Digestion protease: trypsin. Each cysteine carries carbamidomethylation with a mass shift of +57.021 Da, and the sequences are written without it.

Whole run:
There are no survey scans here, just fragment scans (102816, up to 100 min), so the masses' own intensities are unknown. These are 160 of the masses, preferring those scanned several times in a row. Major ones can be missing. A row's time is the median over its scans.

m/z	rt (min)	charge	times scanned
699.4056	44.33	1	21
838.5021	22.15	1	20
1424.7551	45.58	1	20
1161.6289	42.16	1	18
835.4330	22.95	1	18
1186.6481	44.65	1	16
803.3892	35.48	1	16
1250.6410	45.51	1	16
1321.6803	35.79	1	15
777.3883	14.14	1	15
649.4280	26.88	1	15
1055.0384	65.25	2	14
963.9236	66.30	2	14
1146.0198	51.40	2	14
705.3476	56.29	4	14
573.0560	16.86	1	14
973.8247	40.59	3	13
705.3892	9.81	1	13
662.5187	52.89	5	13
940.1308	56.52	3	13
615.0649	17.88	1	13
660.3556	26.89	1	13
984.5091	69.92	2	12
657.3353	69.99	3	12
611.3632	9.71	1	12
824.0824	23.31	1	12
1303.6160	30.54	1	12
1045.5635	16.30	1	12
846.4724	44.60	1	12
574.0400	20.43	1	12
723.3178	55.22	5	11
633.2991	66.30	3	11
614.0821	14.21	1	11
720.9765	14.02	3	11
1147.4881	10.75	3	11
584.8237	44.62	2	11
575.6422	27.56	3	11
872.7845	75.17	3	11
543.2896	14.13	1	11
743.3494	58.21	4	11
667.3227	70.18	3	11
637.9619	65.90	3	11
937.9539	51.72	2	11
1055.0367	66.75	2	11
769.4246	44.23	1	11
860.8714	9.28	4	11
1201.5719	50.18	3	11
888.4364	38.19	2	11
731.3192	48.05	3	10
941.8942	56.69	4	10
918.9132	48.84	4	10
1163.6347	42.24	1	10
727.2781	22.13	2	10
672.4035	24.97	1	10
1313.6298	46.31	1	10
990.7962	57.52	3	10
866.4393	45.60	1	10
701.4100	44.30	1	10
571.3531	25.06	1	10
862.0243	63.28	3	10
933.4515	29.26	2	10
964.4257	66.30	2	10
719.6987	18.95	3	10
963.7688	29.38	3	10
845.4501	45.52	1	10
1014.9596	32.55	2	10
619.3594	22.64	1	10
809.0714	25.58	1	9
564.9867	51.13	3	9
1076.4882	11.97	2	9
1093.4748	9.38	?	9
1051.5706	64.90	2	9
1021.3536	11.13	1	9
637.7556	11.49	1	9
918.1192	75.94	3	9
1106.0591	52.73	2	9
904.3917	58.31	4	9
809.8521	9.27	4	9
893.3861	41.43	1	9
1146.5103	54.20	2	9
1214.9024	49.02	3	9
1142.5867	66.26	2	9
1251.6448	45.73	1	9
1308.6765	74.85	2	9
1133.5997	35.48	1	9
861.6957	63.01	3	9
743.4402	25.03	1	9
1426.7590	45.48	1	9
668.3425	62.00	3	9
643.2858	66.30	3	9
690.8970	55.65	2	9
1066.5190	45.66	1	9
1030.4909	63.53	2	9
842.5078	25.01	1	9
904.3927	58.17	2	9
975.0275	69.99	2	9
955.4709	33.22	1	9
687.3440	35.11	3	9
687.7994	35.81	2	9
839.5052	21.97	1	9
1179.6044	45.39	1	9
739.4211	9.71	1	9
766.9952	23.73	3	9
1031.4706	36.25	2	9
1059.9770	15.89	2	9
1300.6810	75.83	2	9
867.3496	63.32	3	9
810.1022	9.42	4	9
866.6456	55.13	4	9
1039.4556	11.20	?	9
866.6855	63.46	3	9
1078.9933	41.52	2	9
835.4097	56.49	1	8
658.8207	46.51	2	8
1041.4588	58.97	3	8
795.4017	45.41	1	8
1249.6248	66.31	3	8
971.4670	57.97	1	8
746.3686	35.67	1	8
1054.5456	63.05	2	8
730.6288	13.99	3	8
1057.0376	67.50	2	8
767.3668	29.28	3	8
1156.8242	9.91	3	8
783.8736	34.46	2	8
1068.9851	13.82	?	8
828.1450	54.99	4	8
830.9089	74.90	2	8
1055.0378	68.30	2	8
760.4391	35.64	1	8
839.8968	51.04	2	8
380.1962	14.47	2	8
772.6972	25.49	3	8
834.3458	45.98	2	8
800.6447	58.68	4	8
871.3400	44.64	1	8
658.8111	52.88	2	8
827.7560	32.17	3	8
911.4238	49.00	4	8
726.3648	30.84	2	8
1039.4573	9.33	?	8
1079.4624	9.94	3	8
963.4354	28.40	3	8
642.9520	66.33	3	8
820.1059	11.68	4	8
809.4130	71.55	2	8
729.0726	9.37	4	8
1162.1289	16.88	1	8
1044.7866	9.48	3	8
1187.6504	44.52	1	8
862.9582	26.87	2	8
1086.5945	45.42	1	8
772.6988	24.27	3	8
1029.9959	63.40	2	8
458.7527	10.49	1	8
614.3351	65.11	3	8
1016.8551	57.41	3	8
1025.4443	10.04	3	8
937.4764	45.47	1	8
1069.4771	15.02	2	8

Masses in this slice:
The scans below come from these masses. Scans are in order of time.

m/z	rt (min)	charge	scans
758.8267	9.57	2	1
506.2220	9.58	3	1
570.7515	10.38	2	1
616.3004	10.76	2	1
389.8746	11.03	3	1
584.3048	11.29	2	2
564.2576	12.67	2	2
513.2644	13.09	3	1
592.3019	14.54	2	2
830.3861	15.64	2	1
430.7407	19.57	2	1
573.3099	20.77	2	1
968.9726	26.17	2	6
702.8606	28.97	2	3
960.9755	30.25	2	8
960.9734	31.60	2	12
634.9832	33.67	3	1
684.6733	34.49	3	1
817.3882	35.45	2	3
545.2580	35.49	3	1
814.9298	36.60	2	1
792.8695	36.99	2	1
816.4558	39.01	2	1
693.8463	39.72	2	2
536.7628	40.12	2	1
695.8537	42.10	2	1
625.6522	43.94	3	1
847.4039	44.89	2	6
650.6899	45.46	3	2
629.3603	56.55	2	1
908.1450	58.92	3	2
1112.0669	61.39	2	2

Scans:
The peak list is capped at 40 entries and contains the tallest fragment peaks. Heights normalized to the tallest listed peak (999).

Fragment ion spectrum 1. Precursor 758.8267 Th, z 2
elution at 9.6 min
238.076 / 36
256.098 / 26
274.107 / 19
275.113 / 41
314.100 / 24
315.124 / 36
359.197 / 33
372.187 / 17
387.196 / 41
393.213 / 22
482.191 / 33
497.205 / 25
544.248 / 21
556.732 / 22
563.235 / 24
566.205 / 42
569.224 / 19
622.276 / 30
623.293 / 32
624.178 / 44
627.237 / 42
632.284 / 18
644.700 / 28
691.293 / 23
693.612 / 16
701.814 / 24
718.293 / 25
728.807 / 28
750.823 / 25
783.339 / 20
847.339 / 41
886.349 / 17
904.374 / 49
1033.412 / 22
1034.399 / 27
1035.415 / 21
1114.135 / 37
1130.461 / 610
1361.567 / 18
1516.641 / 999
Candidates, best first:
1. DGTLPEGESSGHGHH (99%)
Interpreted peaks:
| m/z | ion |
|---|---|
| 274.107 | b3+ |
| 544.248 | y5+ |
| 556.732 | y11-H2O++ |
| 622.276 | y12++ |
| 718.293 | y7+ |
| 847.339 | y8+ |
| 886.349 | y9-H2O+ |
| 904.374 | y9+ |
| 1033.412 | y10+ |
| 1130.461 | y11+ |
| 1361.567 | b14+ |
| 1516.641 | precursor+ |

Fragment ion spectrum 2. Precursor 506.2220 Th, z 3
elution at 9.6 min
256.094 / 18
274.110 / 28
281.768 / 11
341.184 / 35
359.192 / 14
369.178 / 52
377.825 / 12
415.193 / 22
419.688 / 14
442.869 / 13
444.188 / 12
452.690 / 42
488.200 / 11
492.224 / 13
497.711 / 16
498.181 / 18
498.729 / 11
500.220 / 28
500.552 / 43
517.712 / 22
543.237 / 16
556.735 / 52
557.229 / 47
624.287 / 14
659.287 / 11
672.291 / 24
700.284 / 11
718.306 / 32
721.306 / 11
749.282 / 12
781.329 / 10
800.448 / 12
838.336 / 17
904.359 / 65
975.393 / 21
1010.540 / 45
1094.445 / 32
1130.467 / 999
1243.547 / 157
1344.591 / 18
Same neutral mass as scan 1, at another charge and at about the same time. The peaks in common include that scan's y7+, y9+ and y11+.
Candidates, best first:
1. DGTLPEGESSGHGHH (90%)
Interpreted peaks:
| m/z | ion |
|---|---|
| 256.094 | b3-H2O+ |
| 369.178 | b4-H2O+ |
| 452.690 | y9++ |
| 500.220 | precursor-H2O+++ |
| 500.552 | precursor-NH3+++ |
| 556.735 | y11-H2O++ |
| 672.291 | b14-H2O++ |
| 700.284 | y7-H2O+ |
| 718.306 | y7+ |
| 781.329 | b8-H2O+ |
| 904.359 | y9+ |
| 1130.467 | y11+ |
| 1243.547 | y12+ |
| 1344.591 | y13+ |

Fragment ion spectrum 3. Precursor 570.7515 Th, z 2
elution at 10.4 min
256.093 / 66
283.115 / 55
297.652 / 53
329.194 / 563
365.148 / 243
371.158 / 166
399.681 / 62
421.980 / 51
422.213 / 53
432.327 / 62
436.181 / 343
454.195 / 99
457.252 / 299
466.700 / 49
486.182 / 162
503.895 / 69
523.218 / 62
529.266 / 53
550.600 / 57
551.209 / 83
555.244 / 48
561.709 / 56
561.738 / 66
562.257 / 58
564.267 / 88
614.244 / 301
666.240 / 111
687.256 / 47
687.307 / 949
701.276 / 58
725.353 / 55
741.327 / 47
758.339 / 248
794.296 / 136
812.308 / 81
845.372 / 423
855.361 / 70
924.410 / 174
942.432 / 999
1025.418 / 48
Candidates, best first:
1. (-17.03)-QSPSADDQPGR (99%)
Interpreted peaks:
| m/z | ion |
|---|---|
| 329.194 | y3+ |
| 365.148 | b4-H2O+ |
| 371.158 | y7-NH3++ |
| 436.181 | b5-H2O+ |
| 454.195 | b5+ |
| 457.252 | y4+ |
| 486.182 | int. PSADD |
| 551.209 | b6-H2O+ |
| 614.244 | int. PSADDQ |
| 666.240 | b7-H2O+ |
| 687.307 | y6+ |
| 758.339 | y7+ |
| 794.296 | b8-H2O+ |
| 812.308 | b8+ |
| 845.372 | y8+ |
| 924.410 | y9-H2O+ |
| 942.432 | y9+ |

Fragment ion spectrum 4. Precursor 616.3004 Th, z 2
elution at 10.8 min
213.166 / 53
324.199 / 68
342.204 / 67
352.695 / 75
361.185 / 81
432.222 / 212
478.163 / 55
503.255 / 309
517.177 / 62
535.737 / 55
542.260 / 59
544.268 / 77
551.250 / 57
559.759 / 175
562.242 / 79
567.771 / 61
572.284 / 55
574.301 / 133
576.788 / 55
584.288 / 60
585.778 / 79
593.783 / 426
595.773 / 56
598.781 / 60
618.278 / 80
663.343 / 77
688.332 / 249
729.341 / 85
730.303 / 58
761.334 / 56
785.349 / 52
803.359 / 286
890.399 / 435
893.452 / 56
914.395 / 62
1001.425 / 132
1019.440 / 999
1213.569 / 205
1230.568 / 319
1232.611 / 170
Candidates, best first:
1. LVESDNAAAADR (99%)
Interpreted peaks:
| m/z | ion |
|---|---|
| 342.204 | b3+ |
| 361.185 | y3+ |
| 432.222 | y4+ |
| 503.255 | y5+ |
| 544.268 | b5+ |
| 551.250 | y11-NH3++ |
| 559.759 | y11++ |
| 574.301 | y6+ |
| 688.332 | y7+ |
| 729.341 | b7+ |
| 785.349 | y8-H2O+ |
| 803.359 | y8+ |
| 890.399 | y9+ |
| 1001.425 | y10-H2O+ |
| 1019.440 | y10+ |

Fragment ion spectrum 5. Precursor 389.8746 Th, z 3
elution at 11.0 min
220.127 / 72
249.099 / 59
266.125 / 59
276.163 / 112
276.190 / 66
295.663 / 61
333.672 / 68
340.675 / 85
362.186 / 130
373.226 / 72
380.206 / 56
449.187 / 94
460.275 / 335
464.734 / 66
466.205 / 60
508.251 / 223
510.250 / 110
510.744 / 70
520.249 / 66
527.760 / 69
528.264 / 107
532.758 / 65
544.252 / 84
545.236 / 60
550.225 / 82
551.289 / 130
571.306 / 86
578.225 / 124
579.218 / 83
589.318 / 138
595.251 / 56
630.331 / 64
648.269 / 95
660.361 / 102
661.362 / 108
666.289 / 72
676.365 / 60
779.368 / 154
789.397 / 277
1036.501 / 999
Candidates, best first:
1. LQHEAEALEK (99%)
Interpreted peaks:
| m/z | ion |
|---|---|
| 266.125 | int. QH |
| 362.186 | b3-NH3+ |
| 460.275 | y4+ |
| 466.205 | int. QHEA |
| 508.251 | b4+ |
| 527.760 | y9++ |
| 571.306 | y5-H2O+ |
| 589.318 | y5+ |
| 660.361 | y6+ |
| 779.368 | b7+ |
| 789.397 | y7+ |
| 1036.501 | y9-H2O+ |

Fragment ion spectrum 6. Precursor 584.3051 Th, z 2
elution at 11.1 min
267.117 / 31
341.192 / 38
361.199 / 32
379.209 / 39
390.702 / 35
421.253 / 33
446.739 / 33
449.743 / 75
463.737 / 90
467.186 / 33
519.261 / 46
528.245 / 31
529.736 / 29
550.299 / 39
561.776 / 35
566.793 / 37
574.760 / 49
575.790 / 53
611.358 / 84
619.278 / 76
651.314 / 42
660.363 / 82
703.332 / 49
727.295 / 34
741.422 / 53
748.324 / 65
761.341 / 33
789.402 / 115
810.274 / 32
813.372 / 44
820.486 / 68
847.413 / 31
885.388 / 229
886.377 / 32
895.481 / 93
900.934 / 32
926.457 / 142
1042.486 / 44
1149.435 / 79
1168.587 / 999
Candidates, best first:
1. LQHEAEALEK (90%)
Interpreted peaks:
| m/z | ion |
|---|---|
| 361.199 | b3-H2O+ |
| 379.209 | b3+ |
| 463.737 | y8++ |
| 575.790 | precursor-NH3++ |
| 660.363 | y6+ |
| 789.402 | y7+ |
| 926.457 | y8+ |

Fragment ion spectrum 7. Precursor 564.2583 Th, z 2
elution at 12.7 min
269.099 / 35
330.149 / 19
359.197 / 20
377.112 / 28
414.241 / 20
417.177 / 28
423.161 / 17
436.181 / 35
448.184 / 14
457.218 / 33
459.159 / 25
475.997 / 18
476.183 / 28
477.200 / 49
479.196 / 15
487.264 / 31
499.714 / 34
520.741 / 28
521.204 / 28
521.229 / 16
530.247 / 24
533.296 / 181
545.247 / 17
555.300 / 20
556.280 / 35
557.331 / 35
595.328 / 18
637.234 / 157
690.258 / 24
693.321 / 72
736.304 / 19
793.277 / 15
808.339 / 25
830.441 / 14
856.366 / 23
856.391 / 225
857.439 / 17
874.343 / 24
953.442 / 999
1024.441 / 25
Candidates, best first:
1. SSPYCTDVAK (99%)
Interpreted peaks:
| m/z | ion |
|---|---|
| 377.112 | int. CTD |
| 414.241 | y4-H2O+ |
| 417.177 | b4-H2O+ |
| 476.183 | int. CTDV |
| 520.741 | y9++ |
| 533.296 | y5+ |
| 637.234 | int. PYCTD |
| 693.321 | y6+ |
| 736.304 | int. PYCTDV |
| 793.277 | b7-H2O+ |
| 856.391 | y7+ |
| 953.442 | y8+ |

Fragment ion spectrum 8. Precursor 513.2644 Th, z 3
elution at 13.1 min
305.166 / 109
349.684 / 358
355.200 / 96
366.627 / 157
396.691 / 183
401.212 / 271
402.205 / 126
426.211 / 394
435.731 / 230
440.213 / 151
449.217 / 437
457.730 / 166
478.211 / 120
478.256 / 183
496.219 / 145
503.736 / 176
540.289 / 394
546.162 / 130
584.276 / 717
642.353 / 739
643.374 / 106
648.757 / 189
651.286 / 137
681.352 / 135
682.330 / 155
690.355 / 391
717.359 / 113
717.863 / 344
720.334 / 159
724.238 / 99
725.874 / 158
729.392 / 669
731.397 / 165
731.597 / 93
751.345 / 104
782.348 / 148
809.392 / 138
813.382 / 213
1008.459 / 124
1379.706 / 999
Candidates, best first:
1. SAGRPDPQSQLPER (99%)
Interpreted peaks:
| m/z | ion |
|---|---|
| 396.691 | b8-NH3++ |
| 401.212 | y3+ |
| 426.211 | int. GRPD |
| 503.736 | b10-H2O++ |
| 584.276 | b6+ |
| 642.353 | y5+ |
| 681.352 | y12-H2O++ |
| 682.330 | b13++ |
| 690.355 | y12++ |
| 717.359 | y13-NH3++ |
| 725.874 | y13++ |
| 729.392 | y6+ |
| 809.392 | b8+ |
| 1379.706 | y12+ |

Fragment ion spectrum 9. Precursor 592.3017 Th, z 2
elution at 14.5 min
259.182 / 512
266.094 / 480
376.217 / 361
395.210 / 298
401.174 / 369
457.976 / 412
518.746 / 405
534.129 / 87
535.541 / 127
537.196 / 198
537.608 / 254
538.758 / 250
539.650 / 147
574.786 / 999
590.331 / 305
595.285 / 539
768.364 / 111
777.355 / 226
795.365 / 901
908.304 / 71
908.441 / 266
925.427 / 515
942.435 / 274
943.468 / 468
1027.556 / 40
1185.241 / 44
Candidates, best first:
1. LQH(+15.99)EAEALEK (90%)
Interpreted peaks:
| m/z | ion |
|---|---|
| 395.210 | b3+ |
| 595.285 | b5+ |
| 777.355 | b7-H2O+ |
| 795.365 | b7+ |
| 908.441 | b8+ |
| 925.427 | y8-NH3+ |
| 942.435 | y8+ |

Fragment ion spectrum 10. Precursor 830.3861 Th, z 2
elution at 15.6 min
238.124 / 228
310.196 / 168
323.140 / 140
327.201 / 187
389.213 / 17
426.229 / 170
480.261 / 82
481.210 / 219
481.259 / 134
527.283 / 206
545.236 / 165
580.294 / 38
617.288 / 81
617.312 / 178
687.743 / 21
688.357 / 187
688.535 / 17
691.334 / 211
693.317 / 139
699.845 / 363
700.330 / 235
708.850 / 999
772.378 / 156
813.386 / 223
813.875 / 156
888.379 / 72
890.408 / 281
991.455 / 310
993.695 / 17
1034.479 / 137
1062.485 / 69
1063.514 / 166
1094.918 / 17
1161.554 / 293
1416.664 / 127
Candidates, best first:
1. DQPGTVATSDAHGTFR (99%)
Interpreted peaks:
| m/z | ion |
|---|---|
| 323.140 | b3-H2O+ |
| 480.261 | y4+ |
| 481.210 | b5-H2O+ |
| 527.283 | int. PGTVAT |
| 617.312 | y5+ |
| 688.357 | y6+ |
| 699.845 | y14-H2O++ |
| 700.330 | y14-NH3++ |
| 708.850 | y14++ |
| 890.408 | y8+ |
| 991.455 | y9+ |
| 1062.485 | y10+ |
| 1161.554 | y11+ |
| 1416.664 | y14+ |

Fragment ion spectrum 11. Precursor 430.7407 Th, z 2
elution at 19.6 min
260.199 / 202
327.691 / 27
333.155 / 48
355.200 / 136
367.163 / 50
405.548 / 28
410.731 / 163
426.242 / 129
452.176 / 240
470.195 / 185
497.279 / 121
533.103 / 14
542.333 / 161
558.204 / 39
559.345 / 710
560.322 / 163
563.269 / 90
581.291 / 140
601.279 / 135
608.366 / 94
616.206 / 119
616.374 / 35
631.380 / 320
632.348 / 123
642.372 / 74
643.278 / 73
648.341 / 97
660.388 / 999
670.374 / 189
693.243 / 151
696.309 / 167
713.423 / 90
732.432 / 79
Candidates, best first:
1. EATEGLLK (25%)
2. anything else (75%)
Interpreted peaks:
| m/z | ion |
|---|---|
| 260.199 | y2+ |
| 470.195 | b5-H2O+ |
| 559.345 | y5+ |
| 601.279 | b6+ |
| 642.372 | y6-H2O+ |
| 660.388 | y6+ |
| 713.423 | y7-H2O+ |

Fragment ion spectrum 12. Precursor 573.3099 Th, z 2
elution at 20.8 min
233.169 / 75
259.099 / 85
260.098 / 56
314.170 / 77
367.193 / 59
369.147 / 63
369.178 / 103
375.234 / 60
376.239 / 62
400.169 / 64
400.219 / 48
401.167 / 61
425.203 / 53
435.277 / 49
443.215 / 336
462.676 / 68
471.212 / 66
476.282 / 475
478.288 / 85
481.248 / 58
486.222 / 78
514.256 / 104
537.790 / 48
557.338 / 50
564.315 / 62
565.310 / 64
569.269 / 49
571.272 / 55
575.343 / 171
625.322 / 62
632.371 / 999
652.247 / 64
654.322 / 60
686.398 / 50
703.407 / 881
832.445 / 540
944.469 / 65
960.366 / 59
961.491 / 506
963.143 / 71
Candidates, best first:
1. ALEEAGVTVTR (99%)
Interpreted peaks:
| m/z | ion |
|---|---|
| 314.170 | b3+ |
| 375.234 | y3+ |
| 425.203 | b4-H2O+ |
| 443.215 | b4+ |
| 476.282 | y4+ |
| 481.248 | y9++ |
| 514.256 | b5+ |
| 537.790 | y10++ |
| 557.338 | y5-H2O+ |
| 571.272 | b6+ |
| 575.343 | y5+ |
| 632.371 | y6+ |
| 703.407 | y7+ |
| 832.445 | y8+ |
| 944.469 | y9-NH3+ |
| 961.491 | y9+ |

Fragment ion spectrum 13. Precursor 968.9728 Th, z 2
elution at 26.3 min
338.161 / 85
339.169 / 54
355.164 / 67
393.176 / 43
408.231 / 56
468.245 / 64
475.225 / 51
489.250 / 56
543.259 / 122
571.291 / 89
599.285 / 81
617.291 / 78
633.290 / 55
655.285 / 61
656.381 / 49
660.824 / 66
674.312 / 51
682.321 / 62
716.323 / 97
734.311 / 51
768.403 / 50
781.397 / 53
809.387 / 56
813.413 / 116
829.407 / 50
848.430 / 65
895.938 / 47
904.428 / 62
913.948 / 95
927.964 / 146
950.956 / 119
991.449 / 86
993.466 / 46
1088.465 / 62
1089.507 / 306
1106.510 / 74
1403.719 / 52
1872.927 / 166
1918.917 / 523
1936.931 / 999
Candidates, best first:
1. EPQVYTLP(+15.99)PSREEM(+15.99)TK (30%)
2. anything else (70%)
Interpreted peaks:
| m/z | ion |
|---|---|
| 355.164 | b3+ |
| 599.285 | b5-H2O+ |
| 617.291 | b5+ |
| 660.824 | y11++ |
| 809.387 | y6+ |
| 813.413 | b7-H2O+ |
| 895.938 | y15-NH3++ |
| 993.466 | y8+ |
| 1106.510 | y9+ |
| 1936.931 | precursor+ |

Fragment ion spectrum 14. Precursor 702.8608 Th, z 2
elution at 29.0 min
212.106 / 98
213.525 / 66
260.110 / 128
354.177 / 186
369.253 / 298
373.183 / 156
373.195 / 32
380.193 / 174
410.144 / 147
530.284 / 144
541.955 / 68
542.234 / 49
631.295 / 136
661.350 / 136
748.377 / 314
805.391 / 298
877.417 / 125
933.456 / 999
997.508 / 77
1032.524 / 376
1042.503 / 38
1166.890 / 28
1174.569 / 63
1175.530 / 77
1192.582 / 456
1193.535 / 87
Candidates, best first:
1. IVCVGAGSAGMGVAR (90%)
Interpreted peaks:
| m/z | ion |
|---|---|
| 373.195 | b3+ |
| 661.350 | y7+ |
| 748.377 | y8+ |
| 805.391 | y9+ |
| 933.456 | y11+ |
| 1032.524 | y12+ |
| 1174.569 | y13-H2O+ |
| 1175.530 | y13-NH3+ |

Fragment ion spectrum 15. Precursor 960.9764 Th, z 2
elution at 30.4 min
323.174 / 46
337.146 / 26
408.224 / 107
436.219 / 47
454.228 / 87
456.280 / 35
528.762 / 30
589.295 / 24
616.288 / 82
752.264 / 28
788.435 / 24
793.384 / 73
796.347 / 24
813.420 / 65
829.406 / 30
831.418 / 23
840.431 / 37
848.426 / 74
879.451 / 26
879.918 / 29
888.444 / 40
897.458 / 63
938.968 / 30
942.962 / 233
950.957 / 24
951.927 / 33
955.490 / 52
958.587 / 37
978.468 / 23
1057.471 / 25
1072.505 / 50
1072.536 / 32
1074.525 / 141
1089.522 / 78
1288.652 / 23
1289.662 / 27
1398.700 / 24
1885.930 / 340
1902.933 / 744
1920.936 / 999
Candidates, best first:
1. EPQVYTLP(+15.99)PSREEMTK (10%)
2. EPQVYTLPP(+15.99)SREEMTK (10%)
3. EPQVYTLPPSREEM(+15.99)TK (5%)
4. anything else (75%)
Interpreted peaks (top candidate):
| m/z | ion |
|---|---|
| 337.146 | b3-H2O+ |
| 436.219 | b4-H2O+ |
| 454.228 | b4+ |
| 793.384 | y6+ |
| 813.420 | b7-H2O+ |
| 831.418 | b7+ |
| 1072.505 | y9-H2O+ |
| 1920.936 | precursor+ |

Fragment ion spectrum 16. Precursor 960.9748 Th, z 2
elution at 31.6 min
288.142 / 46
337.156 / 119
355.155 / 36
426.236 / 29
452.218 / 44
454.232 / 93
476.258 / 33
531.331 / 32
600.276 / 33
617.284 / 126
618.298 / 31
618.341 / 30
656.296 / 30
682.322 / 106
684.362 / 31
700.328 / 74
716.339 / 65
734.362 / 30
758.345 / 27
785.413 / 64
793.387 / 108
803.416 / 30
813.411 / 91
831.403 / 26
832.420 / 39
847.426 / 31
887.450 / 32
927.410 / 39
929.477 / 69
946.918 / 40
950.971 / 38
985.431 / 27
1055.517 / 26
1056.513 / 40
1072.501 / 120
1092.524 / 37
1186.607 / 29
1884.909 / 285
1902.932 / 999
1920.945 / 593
Candidates, best first:
1. EPQVYTLP(+15.99)PSREEMTK (15%)
2. EPQVYTLPP(+15.99)SREEMTK (15%)
3. EPQVYTLPPSREEM(+15.99)TK (5%)
4. anything else (65%)
Interpreted peaks (top candidate):
| m/z | ion |
|---|---|
| 337.156 | b3-H2O+ |
| 355.155 | b3+ |
| 426.236 | a4+ |
| 454.232 | b4+ |
| 600.276 | b5-NH3+ |
| 617.284 | b5+ |
| 700.328 | b6-H2O+ |
| 734.362 | y12++ |
| 793.387 | y6+ |
| 813.411 | b7-H2O+ |
| 887.450 | y15-H2O++ |
| 1072.501 | y9-H2O+ |
| 1920.945 | precursor+ |

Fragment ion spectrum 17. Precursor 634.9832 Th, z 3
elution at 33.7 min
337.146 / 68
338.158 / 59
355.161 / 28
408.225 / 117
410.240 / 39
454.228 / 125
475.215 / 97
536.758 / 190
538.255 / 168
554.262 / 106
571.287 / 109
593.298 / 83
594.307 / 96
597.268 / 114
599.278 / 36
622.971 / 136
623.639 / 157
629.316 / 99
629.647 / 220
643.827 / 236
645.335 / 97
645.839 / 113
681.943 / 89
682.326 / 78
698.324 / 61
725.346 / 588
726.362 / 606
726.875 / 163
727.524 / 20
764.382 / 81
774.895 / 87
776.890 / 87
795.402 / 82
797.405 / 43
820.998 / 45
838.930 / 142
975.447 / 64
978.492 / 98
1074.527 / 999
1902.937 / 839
Candidates, best first:
1. EPQVYTLPPSREEM(+15.99)T(-18.01)K (10%)
2. EPQVYTLPPS(-18.01)REEM(+15.99)TK (10%)
3. EPQVYTLPPSRE(-18.01)EM(+15.99)TK (5%)
4. EPQVYTLPPSREE(-18.01)M(+15.99)TK (5%)
5. anything else (70%)
Interpreted peaks (top candidate):
| m/z | ion |
|---|---|
| 337.146 | b3-H2O+ |
| 355.161 | b3+ |
| 454.228 | b4+ |
| 536.758 | y9++ |
| 593.298 | y10++ |
| 599.278 | b5-H2O+ |
| 629.316 | precursor-NH3+++ |
| 629.647 | precursor-NH3+++ M+1 |
| 643.827 | y11++ |
| 725.346 | y12++ |
| 774.895 | y13++ |
| 838.930 | y14++ |
| 975.447 | y8+ |
| 1902.937 | precursor+ |

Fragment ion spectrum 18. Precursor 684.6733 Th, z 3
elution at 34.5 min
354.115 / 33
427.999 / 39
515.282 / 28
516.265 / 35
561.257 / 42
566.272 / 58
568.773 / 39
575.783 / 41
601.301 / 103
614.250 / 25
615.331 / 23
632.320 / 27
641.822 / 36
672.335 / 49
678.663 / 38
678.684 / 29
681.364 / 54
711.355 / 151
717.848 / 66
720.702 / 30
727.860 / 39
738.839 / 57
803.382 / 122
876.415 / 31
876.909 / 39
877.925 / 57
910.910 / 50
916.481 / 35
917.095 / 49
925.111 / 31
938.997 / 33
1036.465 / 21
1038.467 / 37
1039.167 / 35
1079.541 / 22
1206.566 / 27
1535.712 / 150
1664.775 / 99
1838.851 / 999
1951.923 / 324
Candidates, best first:
1. VLSSQN(+0.98)GREYLLEEEQR with an M+1 precursor (85%)
2. anything else (15%)
Interpreted peaks:
| m/z | ion |
|---|---|
| 515.282 | b5+ |
| 561.257 | y4+ |
| 678.663 | precursor-NH3+++ |
| 681.364 | b12++ |
| 711.355 | y11++ |
| 803.382 | y6+ |
| 876.415 | y14++ |
| 876.909 | y14++ M+1 |
| 910.910 | y15-H2O++ |
| 916.481 | y7+ |
| 1079.541 | y8+ |
| 1664.775 | y13+ |
| 1838.851 | y15+ |
| 1951.923 | y16+ |

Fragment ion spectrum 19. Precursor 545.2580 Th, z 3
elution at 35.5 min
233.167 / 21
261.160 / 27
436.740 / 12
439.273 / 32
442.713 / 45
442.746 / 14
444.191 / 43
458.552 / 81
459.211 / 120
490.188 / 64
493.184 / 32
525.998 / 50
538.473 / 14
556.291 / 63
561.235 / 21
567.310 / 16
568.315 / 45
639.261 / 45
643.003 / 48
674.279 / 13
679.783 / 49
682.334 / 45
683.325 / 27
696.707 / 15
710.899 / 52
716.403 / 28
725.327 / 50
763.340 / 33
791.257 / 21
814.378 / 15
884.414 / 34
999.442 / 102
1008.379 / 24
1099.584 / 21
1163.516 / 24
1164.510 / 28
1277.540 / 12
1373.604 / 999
Candidates, best first:
1. FIPNYDAMDEYKK (90%)
Interpreted peaks:
| m/z | ion |
|---|---|
| 233.167 | a2+ |
| 261.160 | b2+ |
| 442.713 | y7++ |
| 490.188 | int. PNYD |
| 567.310 | y4+ |
| 682.334 | y5+ |
| 884.414 | y7+ |
| 999.442 | y8+ |
| 1373.604 | y11+ |

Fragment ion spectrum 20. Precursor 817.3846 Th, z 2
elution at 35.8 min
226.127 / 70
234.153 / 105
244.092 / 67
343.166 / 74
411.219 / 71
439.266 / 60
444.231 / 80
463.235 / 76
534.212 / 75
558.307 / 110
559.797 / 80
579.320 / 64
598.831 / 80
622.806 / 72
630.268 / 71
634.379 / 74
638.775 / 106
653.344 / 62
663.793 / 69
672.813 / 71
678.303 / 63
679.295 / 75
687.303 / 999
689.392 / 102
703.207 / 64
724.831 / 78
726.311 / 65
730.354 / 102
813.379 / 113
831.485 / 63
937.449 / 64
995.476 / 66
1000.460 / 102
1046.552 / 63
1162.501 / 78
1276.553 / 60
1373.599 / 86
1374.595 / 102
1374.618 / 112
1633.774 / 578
Candidates, best first:
1. FIPNYDAMDEYKK (90%)
Interpreted peaks:
| m/z | ion |
|---|---|
| 630.268 | y10-NH3++ |
| 638.775 | y10++ |
| 678.303 | y11-H2O++ |
| 687.303 | y11++ |
| 813.379 | y6+ |
| 1162.501 | y9+ |
| 1276.553 | y10+ |
| 1373.599 | y11+ |
| 1374.595 | y11+ M+1 |

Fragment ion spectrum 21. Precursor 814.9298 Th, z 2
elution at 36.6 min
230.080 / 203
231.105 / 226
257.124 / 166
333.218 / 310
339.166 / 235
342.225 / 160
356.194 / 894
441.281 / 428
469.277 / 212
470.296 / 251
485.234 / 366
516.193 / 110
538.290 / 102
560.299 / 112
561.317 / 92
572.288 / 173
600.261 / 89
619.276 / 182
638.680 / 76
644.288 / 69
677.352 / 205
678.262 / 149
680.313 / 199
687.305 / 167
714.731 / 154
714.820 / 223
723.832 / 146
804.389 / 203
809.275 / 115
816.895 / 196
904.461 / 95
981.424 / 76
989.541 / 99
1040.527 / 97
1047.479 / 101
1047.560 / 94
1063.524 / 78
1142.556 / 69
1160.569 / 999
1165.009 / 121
Candidates, best first:
1. IQGAVPSSNVDDLVSK (90%)
Interpreted peaks:
| m/z | ion |
|---|---|
| 257.124 | int. QGA |
| 333.218 | y3+ |
| 356.194 | int. QGAV |
| 441.281 | a5+ |
| 469.277 | b5+ |
| 485.234 | int. PSSNV |
| 561.317 | y5+ |
| 572.288 | y11-NH3++ |
| 600.261 | int. PSSNVD |
| 1063.524 | y10+ |
| 1142.556 | y11-H2O+ |
| 1160.569 | y11+ |

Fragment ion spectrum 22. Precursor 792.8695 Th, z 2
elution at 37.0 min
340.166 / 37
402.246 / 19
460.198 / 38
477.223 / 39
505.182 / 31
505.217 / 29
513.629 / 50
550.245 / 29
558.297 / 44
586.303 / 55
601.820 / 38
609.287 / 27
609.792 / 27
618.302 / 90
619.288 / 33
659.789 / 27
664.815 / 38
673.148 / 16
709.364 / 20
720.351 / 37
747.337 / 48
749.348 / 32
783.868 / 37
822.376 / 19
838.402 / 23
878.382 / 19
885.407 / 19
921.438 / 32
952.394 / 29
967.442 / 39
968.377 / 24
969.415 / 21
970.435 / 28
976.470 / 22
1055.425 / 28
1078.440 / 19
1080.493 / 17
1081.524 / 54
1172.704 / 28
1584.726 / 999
Candidates, best first:
1. (-17.03)-QQQHLEMMSSLNR (99%)
Interpreted peaks:
| m/z | ion |
|---|---|
| 340.166 | a3+ |
| 402.246 | y3+ |
| 477.223 | a4+ |
| 505.217 | b4+ |
| 558.297 | y5-H2O+ |
| 609.287 | y10++ |
| 609.792 | y10++ M+1 |
| 618.302 | b5+ |
| 664.815 | y11-NH3++ |
| 747.337 | b6+ |
| 783.868 | precursor-H2O++ |
| 838.402 | y7+ |
| 878.382 | b7+ |
| 967.442 | y8+ |
| 1078.440 | b9-H2O+ |
| 1584.726 | precursor+ |

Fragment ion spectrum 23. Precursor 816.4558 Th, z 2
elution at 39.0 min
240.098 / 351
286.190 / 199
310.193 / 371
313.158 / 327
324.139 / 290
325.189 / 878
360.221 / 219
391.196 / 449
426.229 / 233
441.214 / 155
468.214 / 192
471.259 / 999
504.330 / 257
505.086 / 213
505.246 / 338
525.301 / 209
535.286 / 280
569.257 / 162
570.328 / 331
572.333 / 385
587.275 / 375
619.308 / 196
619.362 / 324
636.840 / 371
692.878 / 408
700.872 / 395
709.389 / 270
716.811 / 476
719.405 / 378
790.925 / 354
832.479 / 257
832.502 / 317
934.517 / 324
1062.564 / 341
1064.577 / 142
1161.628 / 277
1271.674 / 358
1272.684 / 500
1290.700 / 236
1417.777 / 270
Candidates, best first:
1. LTQQVETLTDSLKR (90%)
Interpreted peaks:
| m/z | ion |
|---|---|
| 286.190 | y2-NH3+ |
| 325.189 | b3-H2O+ |
| 471.259 | b4+ |
| 570.328 | b5+ |
| 572.333 | y10-H2O++ |
| 636.840 | y11-NH3++ |
| 700.872 | y12-NH3++ |
| 709.389 | y12++ |
| 719.405 | y6+ |
| 832.479 | y7+ |
| 1062.564 | y9+ |
| 1161.628 | y10+ |
| 1271.674 | y11-H2O+ |
| 1272.684 | y11-NH3+ |
| 1417.777 | y12+ |

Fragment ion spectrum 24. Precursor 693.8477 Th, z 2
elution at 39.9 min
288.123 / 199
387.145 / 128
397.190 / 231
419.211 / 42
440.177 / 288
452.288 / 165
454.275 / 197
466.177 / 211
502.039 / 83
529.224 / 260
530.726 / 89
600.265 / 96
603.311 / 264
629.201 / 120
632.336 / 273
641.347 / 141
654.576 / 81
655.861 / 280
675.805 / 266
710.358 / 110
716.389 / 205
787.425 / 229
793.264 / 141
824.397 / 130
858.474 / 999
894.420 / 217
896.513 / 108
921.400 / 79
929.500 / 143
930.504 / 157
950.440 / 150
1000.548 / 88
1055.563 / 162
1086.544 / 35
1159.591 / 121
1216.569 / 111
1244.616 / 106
Candidates, best first:
1. AADEAAAALGEELR (99%)
Interpreted peaks:
| m/z | ion |
|---|---|
| 387.145 | b4+ |
| 440.177 | b5-H2O+ |
| 529.224 | b6+ |
| 600.265 | b7+ |
| 603.311 | y5+ |
| 716.389 | y6+ |
| 787.425 | y7+ |
| 858.474 | y8+ |
| 929.500 | y9+ |
| 930.504 | y9+ M+1 |
| 1000.548 | y10+ |
| 1244.616 | y12+ |

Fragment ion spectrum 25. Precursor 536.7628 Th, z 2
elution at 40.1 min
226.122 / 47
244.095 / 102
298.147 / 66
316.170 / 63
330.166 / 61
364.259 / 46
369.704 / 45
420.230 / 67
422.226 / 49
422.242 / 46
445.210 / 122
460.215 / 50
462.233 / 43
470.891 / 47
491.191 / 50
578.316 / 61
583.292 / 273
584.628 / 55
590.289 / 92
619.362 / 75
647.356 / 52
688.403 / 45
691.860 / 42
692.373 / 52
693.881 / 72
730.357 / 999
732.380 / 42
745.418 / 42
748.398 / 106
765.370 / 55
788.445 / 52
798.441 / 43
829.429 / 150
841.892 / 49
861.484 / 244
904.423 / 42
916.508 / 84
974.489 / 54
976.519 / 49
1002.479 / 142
Candidates, best first:
1. AGDVFYCLK (99%)
Interpreted peaks:
| m/z | ion |
|---|---|
| 244.095 | b3+ |
| 420.230 | y3+ |
| 583.292 | y4+ |
| 730.357 | y5+ |
| 829.429 | y6+ |

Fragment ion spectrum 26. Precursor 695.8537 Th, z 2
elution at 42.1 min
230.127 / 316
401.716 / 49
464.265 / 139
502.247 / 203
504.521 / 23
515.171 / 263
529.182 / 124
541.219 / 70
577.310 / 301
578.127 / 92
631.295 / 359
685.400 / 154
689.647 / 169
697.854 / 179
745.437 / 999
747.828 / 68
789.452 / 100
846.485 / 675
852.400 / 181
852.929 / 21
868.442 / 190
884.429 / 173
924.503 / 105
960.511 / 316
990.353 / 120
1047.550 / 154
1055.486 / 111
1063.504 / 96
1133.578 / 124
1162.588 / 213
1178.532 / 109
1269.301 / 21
Candidates, best first:
1. LDDSNTPALFAAR (99%)
Interpreted peaks:
| m/z | ion |
|---|---|
| 464.265 | y4+ |
| 745.437 | y7+ |
| 846.485 | y8+ |
| 960.511 | y9+ |
| 1047.550 | y10+ |
| 1162.588 | y11+ |

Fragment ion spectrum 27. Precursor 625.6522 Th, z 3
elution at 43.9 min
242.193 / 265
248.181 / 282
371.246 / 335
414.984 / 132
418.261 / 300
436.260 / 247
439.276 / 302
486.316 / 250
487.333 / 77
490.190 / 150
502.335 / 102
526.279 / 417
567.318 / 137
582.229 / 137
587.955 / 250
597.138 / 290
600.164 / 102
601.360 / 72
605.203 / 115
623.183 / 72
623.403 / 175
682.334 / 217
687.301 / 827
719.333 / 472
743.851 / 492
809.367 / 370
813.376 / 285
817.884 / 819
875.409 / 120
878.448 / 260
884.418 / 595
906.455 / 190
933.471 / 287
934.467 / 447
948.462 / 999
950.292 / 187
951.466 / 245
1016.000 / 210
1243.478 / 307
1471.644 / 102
Relative to scan 19, the neutral mass is about 241.18 Da heavier. Recurring here: that scan's y4+, y5+ and y7+. Shifted by that mass: scan 19's b2+ to 502.335 (b4+ here).
Candidates, best first:
1. LKFIPNYDAMDEYKK (99%)
Interpreted peaks:
| m/z | ion |
|---|---|
| 371.246 | b3-H2O+ |
| 490.190 | int. PNYD |
| 502.335 | b4+ |
| 567.318 | y4+ |
| 587.955 | y14+++ |
| 682.334 | y5+ |
| 687.301 | y11++ |
| 719.333 | b12++ |
| 743.851 | y12++ |
| 813.376 | y6+ |
| 884.418 | y7+ |

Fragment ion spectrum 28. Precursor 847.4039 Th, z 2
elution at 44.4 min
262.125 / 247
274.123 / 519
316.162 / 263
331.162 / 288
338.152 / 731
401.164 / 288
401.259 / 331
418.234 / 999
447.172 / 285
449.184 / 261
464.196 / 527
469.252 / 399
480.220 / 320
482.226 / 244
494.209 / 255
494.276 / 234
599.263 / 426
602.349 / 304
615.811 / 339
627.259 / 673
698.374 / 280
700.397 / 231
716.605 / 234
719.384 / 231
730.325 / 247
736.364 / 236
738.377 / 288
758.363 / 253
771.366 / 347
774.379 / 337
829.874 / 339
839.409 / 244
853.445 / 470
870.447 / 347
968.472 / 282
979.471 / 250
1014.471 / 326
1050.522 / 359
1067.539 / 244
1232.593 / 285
Candidates, best first: no confident match

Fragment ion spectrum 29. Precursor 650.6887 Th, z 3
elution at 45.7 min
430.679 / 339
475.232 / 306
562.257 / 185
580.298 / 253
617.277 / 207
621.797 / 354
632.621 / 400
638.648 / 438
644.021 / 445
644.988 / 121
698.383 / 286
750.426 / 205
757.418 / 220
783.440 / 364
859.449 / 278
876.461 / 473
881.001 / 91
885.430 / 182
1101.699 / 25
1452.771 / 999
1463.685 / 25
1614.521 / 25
Candidates, best first:
1. VVDALGQPIDGKGPLTN(+0.98)VR (80%)
2. anything else (20%)
Interpreted peaks:
| m/z | ion |
|---|---|
| 698.383 | y13++ |
| 757.418 | y7+ |
| 783.440 | y15++ |
| 876.461 | y17++ |
| 1452.771 | y14+ |

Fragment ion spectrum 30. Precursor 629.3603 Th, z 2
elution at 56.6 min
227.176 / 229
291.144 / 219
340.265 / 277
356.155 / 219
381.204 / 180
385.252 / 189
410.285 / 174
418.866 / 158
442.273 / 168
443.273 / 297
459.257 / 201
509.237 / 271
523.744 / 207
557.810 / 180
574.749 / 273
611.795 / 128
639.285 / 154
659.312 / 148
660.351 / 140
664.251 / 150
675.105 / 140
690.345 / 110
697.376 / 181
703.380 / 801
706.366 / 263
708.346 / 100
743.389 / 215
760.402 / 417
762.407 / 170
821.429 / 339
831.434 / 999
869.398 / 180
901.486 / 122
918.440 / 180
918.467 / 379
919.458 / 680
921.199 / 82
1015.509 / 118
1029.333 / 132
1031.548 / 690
Candidates, best first:
1. LLLSAGPFTGGPK (99%)
Interpreted peaks:
| m/z | ion |
|---|---|
| 227.176 | b2+ |
| 340.265 | b3+ |
| 459.257 | y5+ |
| 703.380 | y7+ |
| 760.402 | y8+ |
| 831.434 | y9+ |
| 918.467 | y10+ |
| 1031.548 | y11+ |

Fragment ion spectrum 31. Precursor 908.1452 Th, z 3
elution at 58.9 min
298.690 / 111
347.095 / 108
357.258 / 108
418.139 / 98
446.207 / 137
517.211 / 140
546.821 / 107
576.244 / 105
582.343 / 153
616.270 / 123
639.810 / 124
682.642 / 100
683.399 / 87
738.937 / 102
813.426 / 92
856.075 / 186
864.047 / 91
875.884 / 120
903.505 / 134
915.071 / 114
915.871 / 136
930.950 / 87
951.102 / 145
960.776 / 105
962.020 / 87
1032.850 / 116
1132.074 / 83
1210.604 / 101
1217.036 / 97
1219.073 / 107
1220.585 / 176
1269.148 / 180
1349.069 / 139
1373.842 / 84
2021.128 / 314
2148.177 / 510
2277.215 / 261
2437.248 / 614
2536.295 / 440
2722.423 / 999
Candidates, best first:
1. SVVCEGAVVESESILAPNSVVPPARR (90%)
Interpreted peaks:
| m/z | ion |
|---|---|
| 298.690 | y5++ |
| 418.139 | int. CEGA |
| 446.207 | b4+ |
| 546.821 | y10++ |
| 582.343 | y11++ |
| 738.937 | y14++ |
| 1210.604 | y23-NH3++ |
| 2148.177 | y21+ |
| 2277.215 | y22+ |
| 2437.248 | y23+ |
| 2536.295 | y24+ |
| 2722.423 | precursor+ |

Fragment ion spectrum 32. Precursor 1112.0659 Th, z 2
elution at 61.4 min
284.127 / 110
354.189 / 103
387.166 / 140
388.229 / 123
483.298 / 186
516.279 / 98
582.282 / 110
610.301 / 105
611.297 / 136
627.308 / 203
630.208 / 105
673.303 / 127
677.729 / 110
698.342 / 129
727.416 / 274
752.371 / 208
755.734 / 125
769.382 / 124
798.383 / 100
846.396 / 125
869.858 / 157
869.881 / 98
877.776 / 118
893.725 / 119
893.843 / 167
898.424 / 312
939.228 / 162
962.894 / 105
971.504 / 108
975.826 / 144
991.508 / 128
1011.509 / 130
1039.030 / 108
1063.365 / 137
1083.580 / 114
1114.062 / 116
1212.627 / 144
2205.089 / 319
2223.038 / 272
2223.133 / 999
Candidates, best first:
1. ELQQQAAELEIENPFPAPAK (90%)
Interpreted peaks:
| m/z | ion |
|---|---|
| 627.308 | b5+ |
| 698.342 | b6+ |
| 727.416 | y7+ |
| 769.382 | b7+ |
| 898.424 | b8+ |
| 1011.509 | b9+ |
| 1039.030 | y19-NH3++ |
| 1083.580 | y10+ |
| 1212.627 | y11+ |
| 2223.133 | precursor+ |

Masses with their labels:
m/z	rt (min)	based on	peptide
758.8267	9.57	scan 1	DGTLPEGESSGHGHH
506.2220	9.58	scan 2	DGTLPEGESSGHGHH
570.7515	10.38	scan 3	(-17.03)-QSPSADDQPGR
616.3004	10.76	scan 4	LVESDNAAAADR
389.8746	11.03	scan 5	LQHEAEALEK
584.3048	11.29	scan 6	LQHEAEALEK
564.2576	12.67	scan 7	SSPYCTDVAK
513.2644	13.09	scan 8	SAGRPDPQSQLPER
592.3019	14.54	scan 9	LQH(+15.99)EAEALEK
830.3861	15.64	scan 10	DQPGTVATSDAHGTFR
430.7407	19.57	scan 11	EATEGLLK (only a guess)
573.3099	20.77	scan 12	ALEEAGVTVTR
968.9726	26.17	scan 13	EPQVYTLP(+15.99)PSREEM(+15.99)TK (only a guess)
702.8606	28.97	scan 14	IVCVGAGSAGMGVAR
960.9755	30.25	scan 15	EPQVYTLP(+15.99)PSREEMTK (only a guess)
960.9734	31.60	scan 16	EPQVYTLP(+15.99)PSREEMTK (only a guess)
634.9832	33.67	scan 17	EPQVYTLPPSREEM(+15.99)T(-18.01)K (only a guess)
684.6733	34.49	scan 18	VLSSQN(+0.98)GREYLLEEEQR with an M+1 precursor
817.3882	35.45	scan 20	FIPNYDAMDEYKK
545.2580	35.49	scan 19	FIPNYDAMDEYKK
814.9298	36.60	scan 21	IQGAVPSSNVDDLVSK
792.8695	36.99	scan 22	(-17.03)-QQQHLEMMSSLNR
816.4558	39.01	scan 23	LTQQVETLTDSLKR
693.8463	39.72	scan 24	AADEAAAALGEELR
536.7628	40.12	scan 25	AGDVFYCLK
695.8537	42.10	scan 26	LDDSNTPALFAAR
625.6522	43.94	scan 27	LKFIPNYDAMDEYKK
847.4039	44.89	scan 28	not assigned
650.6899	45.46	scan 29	VVDALGQPIDGKGPLTN(+0.98)VR (uncertain)
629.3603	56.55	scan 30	LLLSAGPFTGGPK
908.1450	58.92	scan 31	SVVCEGAVVESESILAPNSVVPPARR
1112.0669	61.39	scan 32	ELQQQAAELEIENPFPAPAK